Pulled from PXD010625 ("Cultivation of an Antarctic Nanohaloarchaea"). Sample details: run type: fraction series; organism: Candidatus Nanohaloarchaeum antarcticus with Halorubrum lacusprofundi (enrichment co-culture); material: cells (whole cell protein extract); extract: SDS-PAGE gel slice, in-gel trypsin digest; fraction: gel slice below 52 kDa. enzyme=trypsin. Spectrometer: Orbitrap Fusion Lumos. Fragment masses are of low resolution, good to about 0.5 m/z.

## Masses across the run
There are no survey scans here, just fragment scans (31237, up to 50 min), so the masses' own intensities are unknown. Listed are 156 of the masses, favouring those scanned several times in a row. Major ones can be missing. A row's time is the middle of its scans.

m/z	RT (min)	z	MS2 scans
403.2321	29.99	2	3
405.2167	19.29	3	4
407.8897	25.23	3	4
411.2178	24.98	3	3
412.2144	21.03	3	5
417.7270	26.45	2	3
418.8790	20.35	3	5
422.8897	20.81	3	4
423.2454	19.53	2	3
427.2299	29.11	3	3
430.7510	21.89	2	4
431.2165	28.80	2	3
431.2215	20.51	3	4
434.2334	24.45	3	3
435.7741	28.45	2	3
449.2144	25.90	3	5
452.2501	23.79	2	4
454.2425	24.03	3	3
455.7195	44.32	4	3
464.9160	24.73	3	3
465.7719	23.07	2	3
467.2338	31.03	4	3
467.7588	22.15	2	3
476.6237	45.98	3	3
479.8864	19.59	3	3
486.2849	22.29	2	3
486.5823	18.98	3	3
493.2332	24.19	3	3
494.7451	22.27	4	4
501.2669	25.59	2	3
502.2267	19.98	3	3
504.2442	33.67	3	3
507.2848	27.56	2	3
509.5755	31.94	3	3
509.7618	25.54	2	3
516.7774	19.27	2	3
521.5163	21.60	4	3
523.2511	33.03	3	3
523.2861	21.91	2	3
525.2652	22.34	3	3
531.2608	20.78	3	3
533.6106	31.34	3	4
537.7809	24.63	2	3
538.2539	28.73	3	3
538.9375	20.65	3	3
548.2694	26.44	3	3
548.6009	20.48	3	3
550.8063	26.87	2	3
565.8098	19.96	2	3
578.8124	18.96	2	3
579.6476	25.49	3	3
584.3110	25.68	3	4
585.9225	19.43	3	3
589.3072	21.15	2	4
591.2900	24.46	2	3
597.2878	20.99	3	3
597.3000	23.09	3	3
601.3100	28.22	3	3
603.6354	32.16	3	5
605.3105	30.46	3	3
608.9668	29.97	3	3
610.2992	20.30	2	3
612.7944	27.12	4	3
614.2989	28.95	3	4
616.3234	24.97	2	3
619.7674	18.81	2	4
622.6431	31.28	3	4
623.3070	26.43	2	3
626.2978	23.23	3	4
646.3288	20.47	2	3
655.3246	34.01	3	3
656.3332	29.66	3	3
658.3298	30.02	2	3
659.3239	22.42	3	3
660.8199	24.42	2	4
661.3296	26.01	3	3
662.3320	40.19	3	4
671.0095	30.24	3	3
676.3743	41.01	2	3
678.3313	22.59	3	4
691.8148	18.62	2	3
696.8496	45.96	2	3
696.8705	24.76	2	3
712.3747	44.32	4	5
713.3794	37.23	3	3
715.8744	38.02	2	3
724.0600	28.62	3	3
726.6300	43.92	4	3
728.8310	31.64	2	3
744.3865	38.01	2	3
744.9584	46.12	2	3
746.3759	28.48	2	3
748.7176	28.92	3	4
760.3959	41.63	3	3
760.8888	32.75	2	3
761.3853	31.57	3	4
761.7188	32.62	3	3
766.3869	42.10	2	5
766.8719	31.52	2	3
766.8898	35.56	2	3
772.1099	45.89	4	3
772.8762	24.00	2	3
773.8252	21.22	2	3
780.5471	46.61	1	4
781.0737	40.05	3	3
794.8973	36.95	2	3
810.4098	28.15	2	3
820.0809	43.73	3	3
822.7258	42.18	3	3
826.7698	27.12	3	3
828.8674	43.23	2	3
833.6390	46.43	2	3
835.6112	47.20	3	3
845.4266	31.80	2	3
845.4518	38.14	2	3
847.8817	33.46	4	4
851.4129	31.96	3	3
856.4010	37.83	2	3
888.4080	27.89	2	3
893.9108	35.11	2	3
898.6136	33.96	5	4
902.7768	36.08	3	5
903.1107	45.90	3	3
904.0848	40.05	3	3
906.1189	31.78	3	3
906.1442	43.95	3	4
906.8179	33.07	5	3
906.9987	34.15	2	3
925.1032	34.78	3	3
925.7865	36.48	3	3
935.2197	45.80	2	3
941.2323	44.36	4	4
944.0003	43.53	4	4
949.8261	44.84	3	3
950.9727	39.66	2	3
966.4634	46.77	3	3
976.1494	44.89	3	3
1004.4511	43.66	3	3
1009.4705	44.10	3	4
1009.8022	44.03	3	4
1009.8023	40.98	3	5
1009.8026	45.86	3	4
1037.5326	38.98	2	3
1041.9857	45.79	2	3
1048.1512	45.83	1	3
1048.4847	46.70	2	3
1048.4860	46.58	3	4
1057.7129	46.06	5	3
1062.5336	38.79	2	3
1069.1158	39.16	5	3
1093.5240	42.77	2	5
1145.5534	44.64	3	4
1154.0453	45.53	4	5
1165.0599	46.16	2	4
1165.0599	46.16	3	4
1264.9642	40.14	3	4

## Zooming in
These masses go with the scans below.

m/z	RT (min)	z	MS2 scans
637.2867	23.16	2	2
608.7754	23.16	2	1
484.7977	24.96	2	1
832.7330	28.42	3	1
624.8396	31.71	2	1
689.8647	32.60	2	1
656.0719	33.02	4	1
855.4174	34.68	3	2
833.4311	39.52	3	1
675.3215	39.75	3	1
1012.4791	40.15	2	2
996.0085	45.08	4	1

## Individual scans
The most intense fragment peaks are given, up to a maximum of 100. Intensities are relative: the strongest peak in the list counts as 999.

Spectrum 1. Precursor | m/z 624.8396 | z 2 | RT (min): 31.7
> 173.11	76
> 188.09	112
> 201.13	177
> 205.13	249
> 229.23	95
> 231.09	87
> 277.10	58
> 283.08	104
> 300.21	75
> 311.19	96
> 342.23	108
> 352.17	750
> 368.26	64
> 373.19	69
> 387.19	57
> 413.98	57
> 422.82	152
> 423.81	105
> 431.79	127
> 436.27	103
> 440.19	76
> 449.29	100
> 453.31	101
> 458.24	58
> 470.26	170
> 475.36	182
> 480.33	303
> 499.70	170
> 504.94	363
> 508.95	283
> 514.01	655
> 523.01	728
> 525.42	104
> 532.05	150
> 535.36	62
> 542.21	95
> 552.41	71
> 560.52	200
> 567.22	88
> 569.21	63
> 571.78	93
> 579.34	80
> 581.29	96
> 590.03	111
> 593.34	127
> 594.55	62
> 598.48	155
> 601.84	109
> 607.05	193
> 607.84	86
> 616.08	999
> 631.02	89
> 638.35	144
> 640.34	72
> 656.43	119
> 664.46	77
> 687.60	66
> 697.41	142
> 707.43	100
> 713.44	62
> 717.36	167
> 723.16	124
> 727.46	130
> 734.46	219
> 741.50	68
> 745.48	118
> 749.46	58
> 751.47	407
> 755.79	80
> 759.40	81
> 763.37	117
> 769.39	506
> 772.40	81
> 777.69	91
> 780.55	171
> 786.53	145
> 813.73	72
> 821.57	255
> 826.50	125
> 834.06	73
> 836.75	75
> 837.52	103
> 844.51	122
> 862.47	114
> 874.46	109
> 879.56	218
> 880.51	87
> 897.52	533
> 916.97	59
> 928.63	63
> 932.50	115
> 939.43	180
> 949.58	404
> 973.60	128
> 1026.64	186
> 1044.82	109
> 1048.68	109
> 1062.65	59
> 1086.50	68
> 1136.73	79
Fragment annotation:
* 205.13 = y1+
* 352.17 = y2+
* 480.33 = y3+
* 593.34 = y4+
* 707.43 = y5+
* 821.57 = y6+
* 949.58 = y7+
* 475.36 = y7++
* 1048.68 = y8+
* 560.52 = y9++
* 201.13 = b2+
* 300.21 = b3+
* 656.43 = b6+
* 769.39 = b7+
* 897.52 = b8+
* 523.01 = b9++
* 932.50 = y7-NH3+
* 638.35 = b6-H2O+
* 751.47 = b7-H2O+
* 879.56 = b8-H2O+
* 1026.64 = b9-H2O+
* 173.11 = a2+
* 741.50 = a7+
* 616.08 = parent-H2O++
Top hit: EAVKNNLKFW
Certainty: very high, 99%
Alternative assignments: none close

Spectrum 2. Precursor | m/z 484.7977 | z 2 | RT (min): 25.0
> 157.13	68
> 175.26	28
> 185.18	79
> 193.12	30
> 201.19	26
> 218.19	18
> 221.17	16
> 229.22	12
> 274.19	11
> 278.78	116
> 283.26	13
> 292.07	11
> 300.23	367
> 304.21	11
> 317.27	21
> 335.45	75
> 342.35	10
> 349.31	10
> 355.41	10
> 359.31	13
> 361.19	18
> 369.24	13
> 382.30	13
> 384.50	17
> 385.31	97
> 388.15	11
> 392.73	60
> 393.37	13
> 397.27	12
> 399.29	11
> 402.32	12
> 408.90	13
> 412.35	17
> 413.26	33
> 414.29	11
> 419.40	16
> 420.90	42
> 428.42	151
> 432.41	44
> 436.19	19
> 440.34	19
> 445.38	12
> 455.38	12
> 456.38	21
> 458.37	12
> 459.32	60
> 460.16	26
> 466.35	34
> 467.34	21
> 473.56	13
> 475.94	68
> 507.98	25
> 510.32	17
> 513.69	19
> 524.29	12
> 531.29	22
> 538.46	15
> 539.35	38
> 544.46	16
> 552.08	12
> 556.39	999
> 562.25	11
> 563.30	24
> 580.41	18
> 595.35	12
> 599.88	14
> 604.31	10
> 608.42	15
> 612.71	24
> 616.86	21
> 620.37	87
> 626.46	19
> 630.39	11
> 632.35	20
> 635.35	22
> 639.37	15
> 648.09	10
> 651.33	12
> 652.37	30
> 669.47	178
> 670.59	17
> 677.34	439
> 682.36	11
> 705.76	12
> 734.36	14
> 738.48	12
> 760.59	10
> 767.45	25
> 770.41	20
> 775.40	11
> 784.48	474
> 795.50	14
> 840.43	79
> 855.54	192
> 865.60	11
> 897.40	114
Fragment annotation:
* 175.26 = y1+
* 459.32 = y4+
* 556.39 = y5+
* 278.78 = y5++
* 669.47 = y6+
* 335.45 = y6++
* 784.48 = y7+
* 392.73 = y7++
* 855.54 = y8+
* 428.42 = y8++
* 185.18 = b2+
* 300.23 = b3+
* 413.26 = b4+
* 652.37 = y6-NH3+
* 767.45 = y7-NH3+
* 677.34 = b7-H2O+
* 385.31 = y3-NH3+ or a4+
* 475.94 = parent-H2O++
* 414.29 = b4+ M+1
* 460.16 = y4+ M+1
* 670.59 = y6+ M+1
Top hit: LADLPGKVR
Certainty: very high, 99%
Alternative assignments: none close

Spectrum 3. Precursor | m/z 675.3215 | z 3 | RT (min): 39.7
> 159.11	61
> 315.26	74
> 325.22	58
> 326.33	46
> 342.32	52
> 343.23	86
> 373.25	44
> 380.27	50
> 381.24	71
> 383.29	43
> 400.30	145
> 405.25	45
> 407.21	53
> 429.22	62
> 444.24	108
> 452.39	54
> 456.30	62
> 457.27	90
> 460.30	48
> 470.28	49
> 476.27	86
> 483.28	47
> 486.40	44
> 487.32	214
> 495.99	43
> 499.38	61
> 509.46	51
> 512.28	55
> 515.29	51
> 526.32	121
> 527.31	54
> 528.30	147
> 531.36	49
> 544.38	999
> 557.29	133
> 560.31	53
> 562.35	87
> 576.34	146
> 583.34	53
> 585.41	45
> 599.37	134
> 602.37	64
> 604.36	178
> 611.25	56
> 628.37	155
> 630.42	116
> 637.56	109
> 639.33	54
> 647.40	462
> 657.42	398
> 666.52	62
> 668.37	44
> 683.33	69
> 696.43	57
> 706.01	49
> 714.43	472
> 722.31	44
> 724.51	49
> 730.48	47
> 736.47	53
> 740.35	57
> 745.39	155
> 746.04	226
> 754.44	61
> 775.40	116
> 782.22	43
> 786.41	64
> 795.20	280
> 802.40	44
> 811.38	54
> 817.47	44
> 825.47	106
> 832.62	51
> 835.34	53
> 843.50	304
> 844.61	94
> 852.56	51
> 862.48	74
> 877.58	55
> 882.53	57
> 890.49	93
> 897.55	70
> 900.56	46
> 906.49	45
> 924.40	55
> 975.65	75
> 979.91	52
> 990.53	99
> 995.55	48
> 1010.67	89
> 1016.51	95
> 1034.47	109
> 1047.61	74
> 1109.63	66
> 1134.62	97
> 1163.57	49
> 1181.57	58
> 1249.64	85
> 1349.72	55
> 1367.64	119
Fragment annotation:
* 343.23 = y3+
* 400.30 = y4+
* 487.32 = y5+
* 544.38 = y6+
* 657.42 = y7+
* 714.43 = y8+
* 843.50 = y9+
* 990.53 = y10+
* 495.99 = y10++
* 1047.61 = y11+
* 1134.62 = y12+
* 1249.64 = y13+
* 315.26 = b3+
* 444.24 = b4+
* 557.29 = b5+
* 628.37 = b6+
* 775.40 = b7+
* 890.49 = b8+
* 1034.47 = b10+
* 1181.57 = b11+
* 1367.64 = b13+
* 325.22 = y3-H2O+
* 383.29 = y4-NH3+
* 470.28 = y5-NH3+
* 526.32 = y6-H2O+
* 696.43 = y8-H2O+
* 825.47 = y9-H2O+
* 1016.51 = b10-H2O+
* 1163.57 = b11-H2O+
* 862.48 = a8+
* 159.11 = imm. W
* 844.61 = y9+ M+1
Top hit: AGWELAFDSGFEGLGSGPAR
Certainty: very high, 99%
Alternative assignments: none close

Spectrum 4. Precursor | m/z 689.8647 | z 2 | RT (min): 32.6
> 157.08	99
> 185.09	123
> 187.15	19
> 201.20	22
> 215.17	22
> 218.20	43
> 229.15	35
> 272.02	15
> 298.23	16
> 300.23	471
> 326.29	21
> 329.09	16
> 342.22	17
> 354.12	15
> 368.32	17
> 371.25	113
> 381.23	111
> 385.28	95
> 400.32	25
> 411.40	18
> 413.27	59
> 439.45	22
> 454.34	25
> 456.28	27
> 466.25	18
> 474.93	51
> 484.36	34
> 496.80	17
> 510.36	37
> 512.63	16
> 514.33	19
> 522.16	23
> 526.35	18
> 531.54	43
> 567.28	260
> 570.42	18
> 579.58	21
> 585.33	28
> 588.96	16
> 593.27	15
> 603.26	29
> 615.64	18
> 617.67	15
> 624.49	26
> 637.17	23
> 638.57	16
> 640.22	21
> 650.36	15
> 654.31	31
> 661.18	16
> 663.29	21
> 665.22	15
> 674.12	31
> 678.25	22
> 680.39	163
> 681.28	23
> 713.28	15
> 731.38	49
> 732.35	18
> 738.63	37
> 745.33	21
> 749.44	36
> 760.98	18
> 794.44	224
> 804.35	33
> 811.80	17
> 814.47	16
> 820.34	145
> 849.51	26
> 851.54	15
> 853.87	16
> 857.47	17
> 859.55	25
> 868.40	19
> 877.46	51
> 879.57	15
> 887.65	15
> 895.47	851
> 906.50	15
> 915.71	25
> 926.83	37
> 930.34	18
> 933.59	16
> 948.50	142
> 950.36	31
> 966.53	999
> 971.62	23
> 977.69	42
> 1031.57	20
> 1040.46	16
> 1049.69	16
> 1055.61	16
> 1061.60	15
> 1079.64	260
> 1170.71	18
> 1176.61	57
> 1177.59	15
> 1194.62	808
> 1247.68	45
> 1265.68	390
Fragment annotation:
* 218.20 = y2+
* 381.23 = y3+
* 510.36 = y4+
* 567.28 = y5+
* 680.39 = y6+
* 794.44 = y7+
* 895.47 = y8+
* 966.53 = y9+
* 1079.64 = y10+
* 1194.62 = y11+
* 1265.68 = y12+
* 185.09 = b2+
* 300.23 = b3+
* 413.27 = b4+
* 484.36 = b5+
* 585.33 = b6+
* 201.20 = y2-NH3+
* 663.29 = y6-NH3+
* 877.46 = y8-H2O+
* 948.50 = y9-H2O+
* 1176.61 = y11-H2O+
* 1247.68 = y12-H2O+
* 157.08 = a2+
* 385.28 = a4+
* 456.28 = a5+
* 681.28 = y6+ M+1
Top hit: IADLATNLGEYAK
Certainty: very high, 99%
Alternative assignments: none close

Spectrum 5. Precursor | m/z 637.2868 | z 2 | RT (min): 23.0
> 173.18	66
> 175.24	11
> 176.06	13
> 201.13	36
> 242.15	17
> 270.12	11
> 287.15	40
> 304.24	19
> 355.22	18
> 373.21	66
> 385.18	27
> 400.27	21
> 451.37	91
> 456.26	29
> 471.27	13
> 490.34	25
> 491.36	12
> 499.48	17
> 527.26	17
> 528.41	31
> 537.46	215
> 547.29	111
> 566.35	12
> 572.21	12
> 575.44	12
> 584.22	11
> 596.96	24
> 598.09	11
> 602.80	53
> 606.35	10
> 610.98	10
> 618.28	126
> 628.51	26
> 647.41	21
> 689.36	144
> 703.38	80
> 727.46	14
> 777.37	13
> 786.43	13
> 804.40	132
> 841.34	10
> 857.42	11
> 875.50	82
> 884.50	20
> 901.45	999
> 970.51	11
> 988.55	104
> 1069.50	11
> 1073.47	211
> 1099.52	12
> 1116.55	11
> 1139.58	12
Fragment annotation:
* 304.24 = y2+
* 490.34 = y4+
* 547.29 = y5+
* 618.28 = y6+
* 689.36 = y7+
* 804.40 = y8+
* 901.45 = y9+
* 451.37 = y9++
* 1073.47 = y10+
* 537.46 = y10++
* 201.13 = b2+
* 373.21 = b3+
* 1099.52 = b11+
* 287.15 = y2-NH3+
* 528.41 = y10-H2O++
* 173.18 = a2+
* 628.51 = parent-H2O++
Top hit: SLD(+57.02)PDAAGGEER
Certainty: high, 90%
Alternative assignments: none close

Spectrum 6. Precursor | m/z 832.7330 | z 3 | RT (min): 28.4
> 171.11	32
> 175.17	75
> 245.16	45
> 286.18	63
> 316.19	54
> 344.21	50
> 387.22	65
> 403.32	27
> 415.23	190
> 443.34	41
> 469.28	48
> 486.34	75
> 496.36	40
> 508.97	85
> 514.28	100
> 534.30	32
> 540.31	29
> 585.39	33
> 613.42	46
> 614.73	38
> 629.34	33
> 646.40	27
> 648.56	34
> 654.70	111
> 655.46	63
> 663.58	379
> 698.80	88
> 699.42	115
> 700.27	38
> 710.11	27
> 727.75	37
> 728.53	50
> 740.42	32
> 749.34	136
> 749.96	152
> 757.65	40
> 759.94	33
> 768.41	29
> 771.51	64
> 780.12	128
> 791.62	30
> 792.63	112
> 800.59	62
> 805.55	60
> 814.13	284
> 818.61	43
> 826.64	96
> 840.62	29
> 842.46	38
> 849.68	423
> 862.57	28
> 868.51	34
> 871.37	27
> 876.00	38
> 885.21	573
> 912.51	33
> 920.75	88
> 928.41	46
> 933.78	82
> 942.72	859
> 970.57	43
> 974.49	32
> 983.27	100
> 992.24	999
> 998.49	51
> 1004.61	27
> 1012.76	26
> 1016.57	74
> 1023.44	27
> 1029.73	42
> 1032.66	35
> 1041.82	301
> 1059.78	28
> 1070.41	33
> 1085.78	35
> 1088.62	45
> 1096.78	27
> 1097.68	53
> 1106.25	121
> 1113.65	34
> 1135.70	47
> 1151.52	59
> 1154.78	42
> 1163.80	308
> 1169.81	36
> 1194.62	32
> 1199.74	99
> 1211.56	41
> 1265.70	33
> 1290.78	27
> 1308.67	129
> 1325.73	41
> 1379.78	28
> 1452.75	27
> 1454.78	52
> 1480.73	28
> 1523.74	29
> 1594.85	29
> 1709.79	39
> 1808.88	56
Fragment annotation:
* 175.17 = y1+
* 403.32 = y3+
* 1016.57 = y8+
* 508.97 = y8++
* 1325.73 = y11+
* 663.58 = y11++
* 698.80 = y12++
* 749.34 = y13++
* 814.13 = y14++
* 849.68 = y15++
* 885.21 = y16++
* 942.72 = y17++
* 992.24 = y18++
* 1041.82 = y19++
* 1106.25 = y20++
* 1163.80 = y21++
* 171.11 = b2+
* 286.18 = b3+
* 415.23 = b4+
* 514.28 = b5+
* 613.42 = b6+
* 728.53 = b7+
* 1480.73 = b15+
* 998.49 = y8-H2O+
* 1211.56 = y10-NH3+
* 1308.67 = y11-NH3+
* 654.70 = y11-H2O++ or y11-NH3++
* 933.78 = y17-H2O++ or y17-NH3++
* 983.27 = b19++ or y18-H2O++
* 826.64 = parent-H2O+++
Top hit: VADEVVDAAETAPPDEQRAELDR
Certainty: very high, 99%
Alternative assignments: none close

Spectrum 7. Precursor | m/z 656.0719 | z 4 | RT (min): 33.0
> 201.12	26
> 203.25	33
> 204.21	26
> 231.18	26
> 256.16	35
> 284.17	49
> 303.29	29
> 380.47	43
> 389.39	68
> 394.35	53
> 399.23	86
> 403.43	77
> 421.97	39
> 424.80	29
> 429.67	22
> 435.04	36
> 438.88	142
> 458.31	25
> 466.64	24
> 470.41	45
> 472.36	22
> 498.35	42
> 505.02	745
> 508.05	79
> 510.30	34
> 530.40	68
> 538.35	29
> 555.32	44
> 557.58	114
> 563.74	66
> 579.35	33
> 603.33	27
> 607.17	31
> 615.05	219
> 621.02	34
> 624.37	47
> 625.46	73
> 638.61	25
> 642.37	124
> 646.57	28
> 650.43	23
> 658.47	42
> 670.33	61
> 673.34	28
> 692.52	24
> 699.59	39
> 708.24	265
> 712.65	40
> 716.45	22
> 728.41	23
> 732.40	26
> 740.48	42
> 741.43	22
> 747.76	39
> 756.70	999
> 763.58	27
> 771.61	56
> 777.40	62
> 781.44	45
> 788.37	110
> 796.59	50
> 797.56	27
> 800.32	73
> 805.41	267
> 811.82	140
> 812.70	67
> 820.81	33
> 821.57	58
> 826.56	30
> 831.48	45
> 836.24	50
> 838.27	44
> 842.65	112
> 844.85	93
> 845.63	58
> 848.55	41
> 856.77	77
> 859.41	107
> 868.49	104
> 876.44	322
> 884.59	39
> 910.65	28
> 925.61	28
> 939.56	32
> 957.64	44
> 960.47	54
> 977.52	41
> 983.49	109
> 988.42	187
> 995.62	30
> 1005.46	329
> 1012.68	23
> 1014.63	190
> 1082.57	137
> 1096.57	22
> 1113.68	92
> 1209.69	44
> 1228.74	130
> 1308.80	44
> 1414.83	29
Fragment annotation: none
Top hit: unidentified

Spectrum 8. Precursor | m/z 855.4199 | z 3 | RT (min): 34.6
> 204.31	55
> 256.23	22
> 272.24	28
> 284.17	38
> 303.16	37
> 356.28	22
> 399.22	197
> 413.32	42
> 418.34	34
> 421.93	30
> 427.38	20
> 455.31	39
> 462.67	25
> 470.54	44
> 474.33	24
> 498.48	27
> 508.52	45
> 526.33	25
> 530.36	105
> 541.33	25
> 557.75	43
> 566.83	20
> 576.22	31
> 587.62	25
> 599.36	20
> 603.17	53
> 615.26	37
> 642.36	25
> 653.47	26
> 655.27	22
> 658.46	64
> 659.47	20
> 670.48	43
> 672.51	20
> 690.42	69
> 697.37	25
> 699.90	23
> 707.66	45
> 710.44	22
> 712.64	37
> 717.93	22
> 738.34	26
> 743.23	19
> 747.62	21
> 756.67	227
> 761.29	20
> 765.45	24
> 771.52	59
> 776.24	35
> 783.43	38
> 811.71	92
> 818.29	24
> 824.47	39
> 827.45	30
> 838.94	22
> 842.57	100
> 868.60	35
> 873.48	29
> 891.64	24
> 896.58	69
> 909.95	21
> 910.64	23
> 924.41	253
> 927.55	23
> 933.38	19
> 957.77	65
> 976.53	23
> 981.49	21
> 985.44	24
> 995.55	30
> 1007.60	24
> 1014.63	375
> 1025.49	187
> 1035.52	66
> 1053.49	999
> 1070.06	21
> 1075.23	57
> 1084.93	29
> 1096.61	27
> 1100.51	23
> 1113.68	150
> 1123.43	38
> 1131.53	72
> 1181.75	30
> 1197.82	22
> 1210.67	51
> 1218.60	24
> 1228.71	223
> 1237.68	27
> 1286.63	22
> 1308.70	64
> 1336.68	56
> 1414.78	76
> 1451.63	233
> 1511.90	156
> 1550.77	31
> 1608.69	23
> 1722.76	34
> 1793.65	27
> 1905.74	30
Fragment annotation:
* 204.31 = y2+
* 303.16 = y3+
* 530.36 = y6+
* 658.46 = y7+
* 771.52 = y8+
* 842.57 = y9+
* 1014.63 = y11+
* 1113.68 = y12+
* 1228.71 = y13+
* 1414.78 = y14+
* 1511.90 = y15+
* 756.67 = y15++
* 981.49 = y19++
* 474.33 = b4+
* 690.42 = b6+
* 924.41 = b8+
* 1053.49 = b9+
* 1336.68 = b11+
* 1451.63 = b12+
* 1550.77 = b13+
* 1722.76 = b15+
* 1075.23 = b20++
* 1131.53 = b21++
* 399.22 = y4-NH3+
* 455.31 = y5-H2O+
* 1210.67 = y13-H2O+
* 1035.52 = b9-H2O+
* 1025.49 = a9+
* 811.71 = y23+++ or y16-H2O++
* 659.47 = y7+ M+1
Top hit: MRDAESYAEPWDVGDALKGGIVGK
Certainty: very high, 99%
Alternative assignments: none close

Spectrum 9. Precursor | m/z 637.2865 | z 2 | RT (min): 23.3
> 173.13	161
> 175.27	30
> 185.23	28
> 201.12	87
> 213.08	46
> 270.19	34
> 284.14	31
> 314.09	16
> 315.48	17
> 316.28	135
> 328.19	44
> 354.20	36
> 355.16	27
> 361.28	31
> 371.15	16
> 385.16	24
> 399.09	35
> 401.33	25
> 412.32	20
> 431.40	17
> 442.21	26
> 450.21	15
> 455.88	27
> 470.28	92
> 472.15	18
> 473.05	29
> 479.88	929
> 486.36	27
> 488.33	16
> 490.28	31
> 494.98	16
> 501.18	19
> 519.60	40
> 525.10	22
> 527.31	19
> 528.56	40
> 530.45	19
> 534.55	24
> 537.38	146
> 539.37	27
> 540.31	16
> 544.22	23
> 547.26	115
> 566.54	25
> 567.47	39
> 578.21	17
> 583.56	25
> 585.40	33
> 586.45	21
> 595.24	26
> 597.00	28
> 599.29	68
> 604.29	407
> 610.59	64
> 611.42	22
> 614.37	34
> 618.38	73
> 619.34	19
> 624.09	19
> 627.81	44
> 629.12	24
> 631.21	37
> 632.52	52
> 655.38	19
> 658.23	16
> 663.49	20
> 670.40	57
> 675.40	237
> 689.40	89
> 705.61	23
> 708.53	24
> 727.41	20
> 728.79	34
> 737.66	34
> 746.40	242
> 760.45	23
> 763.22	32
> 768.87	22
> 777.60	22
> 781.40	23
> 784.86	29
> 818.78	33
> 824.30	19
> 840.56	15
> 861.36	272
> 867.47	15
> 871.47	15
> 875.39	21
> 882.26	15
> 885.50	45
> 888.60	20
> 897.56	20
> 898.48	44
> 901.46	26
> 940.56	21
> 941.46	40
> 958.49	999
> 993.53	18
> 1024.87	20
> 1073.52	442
The same precursor as scan 5 and at about the same time. A modification may sit on another residue here, which would move the fragments between the two sites. The peaks in common include that scan's b2+, y10+ and y10++.
Fragment annotation:
* 175.27 = y1+
* 361.28 = y2+
* 490.28 = y3+
* 547.26 = y4+
* 604.29 = y5+
* 675.40 = y6+
* 746.40 = y7+
* 861.36 = y8+
* 958.49 = y9+
* 479.88 = y9++
* 1073.52 = y10+
* 537.38 = y10++
* 201.12 = b2+
* 316.28 = b3+
* 599.29 = b6+
* 670.40 = b7+
* 727.41 = b8+
* 940.56 = y9-H2O+
* 941.46 = y9-NH3+
* 173.13 = a2+
Top hit: SLDPDAAGGEE(+57.02)R
Certainty: low, 60%
Alternative assignments: SLDPDAAGGE(+57.02)ER (very low, 15%); none of these (very low, 25%)

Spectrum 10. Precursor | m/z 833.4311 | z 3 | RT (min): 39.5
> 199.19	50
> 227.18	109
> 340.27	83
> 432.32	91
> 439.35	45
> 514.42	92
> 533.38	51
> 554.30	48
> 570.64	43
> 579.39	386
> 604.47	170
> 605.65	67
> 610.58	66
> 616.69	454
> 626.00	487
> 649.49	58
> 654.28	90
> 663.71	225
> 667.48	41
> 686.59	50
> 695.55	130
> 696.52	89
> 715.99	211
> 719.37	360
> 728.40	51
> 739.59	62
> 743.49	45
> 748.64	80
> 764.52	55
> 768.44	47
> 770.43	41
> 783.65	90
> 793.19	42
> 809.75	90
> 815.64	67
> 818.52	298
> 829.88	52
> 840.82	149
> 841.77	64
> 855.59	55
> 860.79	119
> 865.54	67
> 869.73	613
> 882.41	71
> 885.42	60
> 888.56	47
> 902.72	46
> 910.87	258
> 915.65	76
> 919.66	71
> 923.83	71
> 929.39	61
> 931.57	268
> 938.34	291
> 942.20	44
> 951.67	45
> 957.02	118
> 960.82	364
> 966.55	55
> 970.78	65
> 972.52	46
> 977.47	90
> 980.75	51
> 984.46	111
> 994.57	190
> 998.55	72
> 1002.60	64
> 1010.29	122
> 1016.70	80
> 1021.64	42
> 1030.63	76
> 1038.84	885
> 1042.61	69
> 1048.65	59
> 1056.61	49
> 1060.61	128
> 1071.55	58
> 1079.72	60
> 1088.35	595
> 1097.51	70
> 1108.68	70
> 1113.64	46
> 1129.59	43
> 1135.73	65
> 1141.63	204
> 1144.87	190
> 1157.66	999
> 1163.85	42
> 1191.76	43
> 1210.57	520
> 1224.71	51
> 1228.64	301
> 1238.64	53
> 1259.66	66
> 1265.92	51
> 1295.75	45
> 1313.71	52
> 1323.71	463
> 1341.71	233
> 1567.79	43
Fragment annotation:
* 432.32 = y4+
* 533.38 = y5+
* 604.47 = y6+
* 719.37 = y7+
* 818.52 = y8+
* 931.57 = y9+
* 1060.61 = y10+
* 1157.66 = y11+
* 579.39 = y11++
* 227.18 = b2+
* 649.49 = b6+
* 764.52 = b7+
* 865.54 = b8+
* 994.57 = b9+
* 1141.63 = b10+
* 1228.64 = b11+
* 1341.71 = b12+
* 1567.79 = b14+
* 840.82 = b15++
* 1042.61 = y10-H2O+
* 977.47 = b9-NH3+
* 1323.71 = b12-H2O+
* 199.19 = a2+
* 966.55 = a9+
* 1113.64 = a10+
* 605.65 = y6+ M+1
Top hit: LLVDAHDTEFSIPELVDATGVTR
Certainty: very high, 99%
Alternative assignments: none close

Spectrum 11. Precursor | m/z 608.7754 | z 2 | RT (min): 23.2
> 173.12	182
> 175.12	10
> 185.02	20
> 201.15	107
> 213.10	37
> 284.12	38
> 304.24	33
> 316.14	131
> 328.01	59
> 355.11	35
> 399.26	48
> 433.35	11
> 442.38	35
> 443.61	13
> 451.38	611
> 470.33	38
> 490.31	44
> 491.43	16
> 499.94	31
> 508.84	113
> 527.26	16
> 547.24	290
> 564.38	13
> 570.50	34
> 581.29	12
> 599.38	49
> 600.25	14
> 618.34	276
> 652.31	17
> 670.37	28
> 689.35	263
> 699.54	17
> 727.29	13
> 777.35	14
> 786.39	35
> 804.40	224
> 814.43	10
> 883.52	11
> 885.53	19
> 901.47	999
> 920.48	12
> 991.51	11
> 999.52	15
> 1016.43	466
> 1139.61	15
Compared with scan 5, the neutral mass is about 57.02 Da lighter. Recurring here: that scan's y2+, y4+, y5+, y6+, y7+, y8+, y9+ and y9++. Shifted by that mass, divided by the ion's charge: scan 5's b3+ to 316.14, y10+ to 1016.43, y10++ to 508.84.
Fragment annotation:
* 175.12 = y1+
* 304.24 = y2+
* 490.31 = y4+
* 547.24 = y5+
* 618.34 = y6+
* 689.35 = y7+
* 804.40 = y8+
* 901.47 = y9+
* 451.38 = y9++
* 1016.43 = y10+
* 508.84 = y10++
* 201.15 = b2+
* 316.14 = b3+
* 599.38 = b6+
* 670.37 = b7+
* 786.39 = y8-H2O+
* 442.38 = y9-H2O++
* 499.94 = y10-H2O++
* 581.29 = b6-H2O+
* 652.31 = b7-H2O+
* 173.12 = a2+
* 491.43 = y4+ M+1
Top hit: SLDPDAAGGEER
Certainty: very high, 99%
Alternative assignments: none close

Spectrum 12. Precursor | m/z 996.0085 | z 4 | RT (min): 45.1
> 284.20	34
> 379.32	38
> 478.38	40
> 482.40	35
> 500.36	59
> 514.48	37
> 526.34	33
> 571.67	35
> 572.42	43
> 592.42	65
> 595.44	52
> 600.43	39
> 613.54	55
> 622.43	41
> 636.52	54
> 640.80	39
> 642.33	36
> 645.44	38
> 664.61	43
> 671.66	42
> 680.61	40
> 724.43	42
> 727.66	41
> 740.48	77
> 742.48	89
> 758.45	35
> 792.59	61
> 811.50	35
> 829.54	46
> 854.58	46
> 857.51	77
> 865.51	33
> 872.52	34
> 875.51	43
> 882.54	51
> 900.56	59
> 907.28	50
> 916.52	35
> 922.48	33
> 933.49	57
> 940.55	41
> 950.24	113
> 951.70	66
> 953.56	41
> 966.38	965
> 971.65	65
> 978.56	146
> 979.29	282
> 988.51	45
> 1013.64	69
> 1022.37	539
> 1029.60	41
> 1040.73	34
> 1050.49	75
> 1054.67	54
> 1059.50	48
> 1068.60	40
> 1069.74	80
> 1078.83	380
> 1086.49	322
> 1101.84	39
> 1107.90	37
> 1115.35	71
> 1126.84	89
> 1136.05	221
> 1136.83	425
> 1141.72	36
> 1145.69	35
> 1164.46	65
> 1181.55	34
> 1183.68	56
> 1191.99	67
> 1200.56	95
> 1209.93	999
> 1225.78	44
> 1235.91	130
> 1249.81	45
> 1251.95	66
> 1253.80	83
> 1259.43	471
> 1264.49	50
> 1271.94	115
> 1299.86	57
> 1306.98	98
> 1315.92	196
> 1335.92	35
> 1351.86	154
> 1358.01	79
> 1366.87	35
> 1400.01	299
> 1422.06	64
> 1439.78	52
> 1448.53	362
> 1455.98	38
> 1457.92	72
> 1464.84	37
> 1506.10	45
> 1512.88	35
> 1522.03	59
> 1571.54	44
Fragment annotation:
* 526.34 = y4+
* 1029.60 = y9+
* 950.24 = y17++
* 978.56 = y18++
* 1022.37 = y19++
* 1078.83 = y20++
* 1136.05 = y21++
* 1209.93 = y22++
* 1259.43 = y23++
* 1315.92 = y24++
* 1400.01 = y26++
* 1448.53 = y27++
* 284.20 = b3+
* 500.36 = b5+
* 613.54 = b6+
* 829.54 = b8+
* 900.56 = b9+
* 971.65 = b10+
* 1086.49 = b11+
* 1183.68 = b12+
* 1464.84 = b15+
* 1069.74 = y20-H2O++
* 1200.56 = y22-H2O++
* 1306.98 = y24-H2O++
* 595.44 = b6-H2O+
* 811.50 = b8-H2O+
* 882.54 = b9-H2O+
* 953.56 = b10-H2O+
* 1068.60 = b11-H2O+
* 742.48 = y6+ or b7+
Top hit: AVLDTIESAADPPALVFDLSGSVEELVGRGTESETIHR
Certainty: very high, 99%
Alternative assignments: none close

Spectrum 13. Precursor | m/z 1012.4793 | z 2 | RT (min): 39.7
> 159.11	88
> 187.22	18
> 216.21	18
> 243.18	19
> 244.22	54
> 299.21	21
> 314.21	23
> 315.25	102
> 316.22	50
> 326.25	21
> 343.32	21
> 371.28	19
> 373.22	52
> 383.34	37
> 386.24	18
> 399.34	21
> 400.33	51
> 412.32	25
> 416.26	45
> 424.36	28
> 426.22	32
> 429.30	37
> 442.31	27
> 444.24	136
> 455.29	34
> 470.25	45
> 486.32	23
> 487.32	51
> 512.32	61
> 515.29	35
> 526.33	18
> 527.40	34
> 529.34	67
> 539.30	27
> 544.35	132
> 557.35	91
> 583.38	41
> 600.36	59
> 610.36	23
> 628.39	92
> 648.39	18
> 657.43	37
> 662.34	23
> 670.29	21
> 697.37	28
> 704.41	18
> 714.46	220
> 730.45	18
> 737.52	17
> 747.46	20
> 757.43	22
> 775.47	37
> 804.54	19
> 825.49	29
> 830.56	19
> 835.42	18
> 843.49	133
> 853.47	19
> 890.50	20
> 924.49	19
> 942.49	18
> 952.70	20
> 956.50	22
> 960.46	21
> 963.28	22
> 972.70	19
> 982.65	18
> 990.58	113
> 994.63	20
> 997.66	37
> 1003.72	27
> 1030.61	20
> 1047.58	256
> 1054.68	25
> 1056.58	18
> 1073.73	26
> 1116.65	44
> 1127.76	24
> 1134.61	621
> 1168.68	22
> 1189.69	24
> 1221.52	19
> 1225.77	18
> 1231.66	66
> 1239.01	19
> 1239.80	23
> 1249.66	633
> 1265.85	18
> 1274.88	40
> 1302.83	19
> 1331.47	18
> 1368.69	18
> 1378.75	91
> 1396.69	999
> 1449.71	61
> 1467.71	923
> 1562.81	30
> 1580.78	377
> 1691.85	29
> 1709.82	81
The same neutral mass as scan 3, at another charge and at about the same time. Recurring here: scan 3's y6+, y7+, y8+, y9+, y10+, y11+, y12+ and y13+.
Fragment annotation:
* 343.32 = y3+
* 400.33 = y4+
* 487.32 = y5+
* 544.35 = y6+
* 657.43 = y7+
* 714.46 = y8+
* 843.49 = y9+
* 990.58 = y10+
* 1047.58 = y11+
* 1134.61 = y12+
* 1249.66 = y13+
* 1396.69 = y14+
* 1467.71 = y15+
* 1580.78 = y16+
* 1709.82 = y17+
* 315.25 = b3+
* 444.24 = b4+
* 557.35 = b5+
* 628.39 = b6+
* 775.47 = b7+
* 890.50 = b8+
* 326.25 = y3-NH3+
* 383.34 = y4-NH3+
* 470.25 = y5-NH3+
* 527.40 = y6-NH3+
* 697.37 = y8-NH3+
* 825.49 = y9-H2O+
* 1116.65 = y12-H2O+
* 1231.66 = y13-H2O+
* 1378.75 = y14-H2O+
* 1449.71 = y15-H2O+
* 1562.81 = y16-H2O+
* 1691.85 = y17-H2O+
* 426.22 = b4-H2O+
* 539.30 = b5-H2O+
* 610.36 = b6-H2O+
* 757.43 = b7-H2O+
* 960.46 = b9-NH3+
* 416.26 = a4+
* 529.34 = a5+
* 600.36 = a6+
* 747.46 = a7+
* 1003.72 = parent-H2O++
* 159.11 = imm. W
Top hit: AGWELAFDSGFEGLGSGPAR
Certainty: very high, 99%
Alternative assignments: none close

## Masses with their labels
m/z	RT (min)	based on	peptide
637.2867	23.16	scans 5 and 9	SLD(+57.02)PDAAGGEER
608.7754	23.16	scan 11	SLDPDAAGGEER
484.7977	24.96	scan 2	LADLPGKVR
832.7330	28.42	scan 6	VADEVVDAAETAPPDEQRAELDR
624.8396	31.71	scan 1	EAVKNNLKFW
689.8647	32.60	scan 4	IADLATNLGEYAK
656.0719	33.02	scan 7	unknown
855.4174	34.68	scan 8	MRDAESYAEPWDVGDALKGGIVGK
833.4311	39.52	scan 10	LLVDAHDTEFSIPELVDATGVTR
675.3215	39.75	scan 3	AGWELAFDSGFEGLGSGPAR
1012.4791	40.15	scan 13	AGWELAFDSGFEGLGSGPAR
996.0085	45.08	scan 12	AVLDTIESAADPPALVFDLSGSVEELVGRGTESETIHR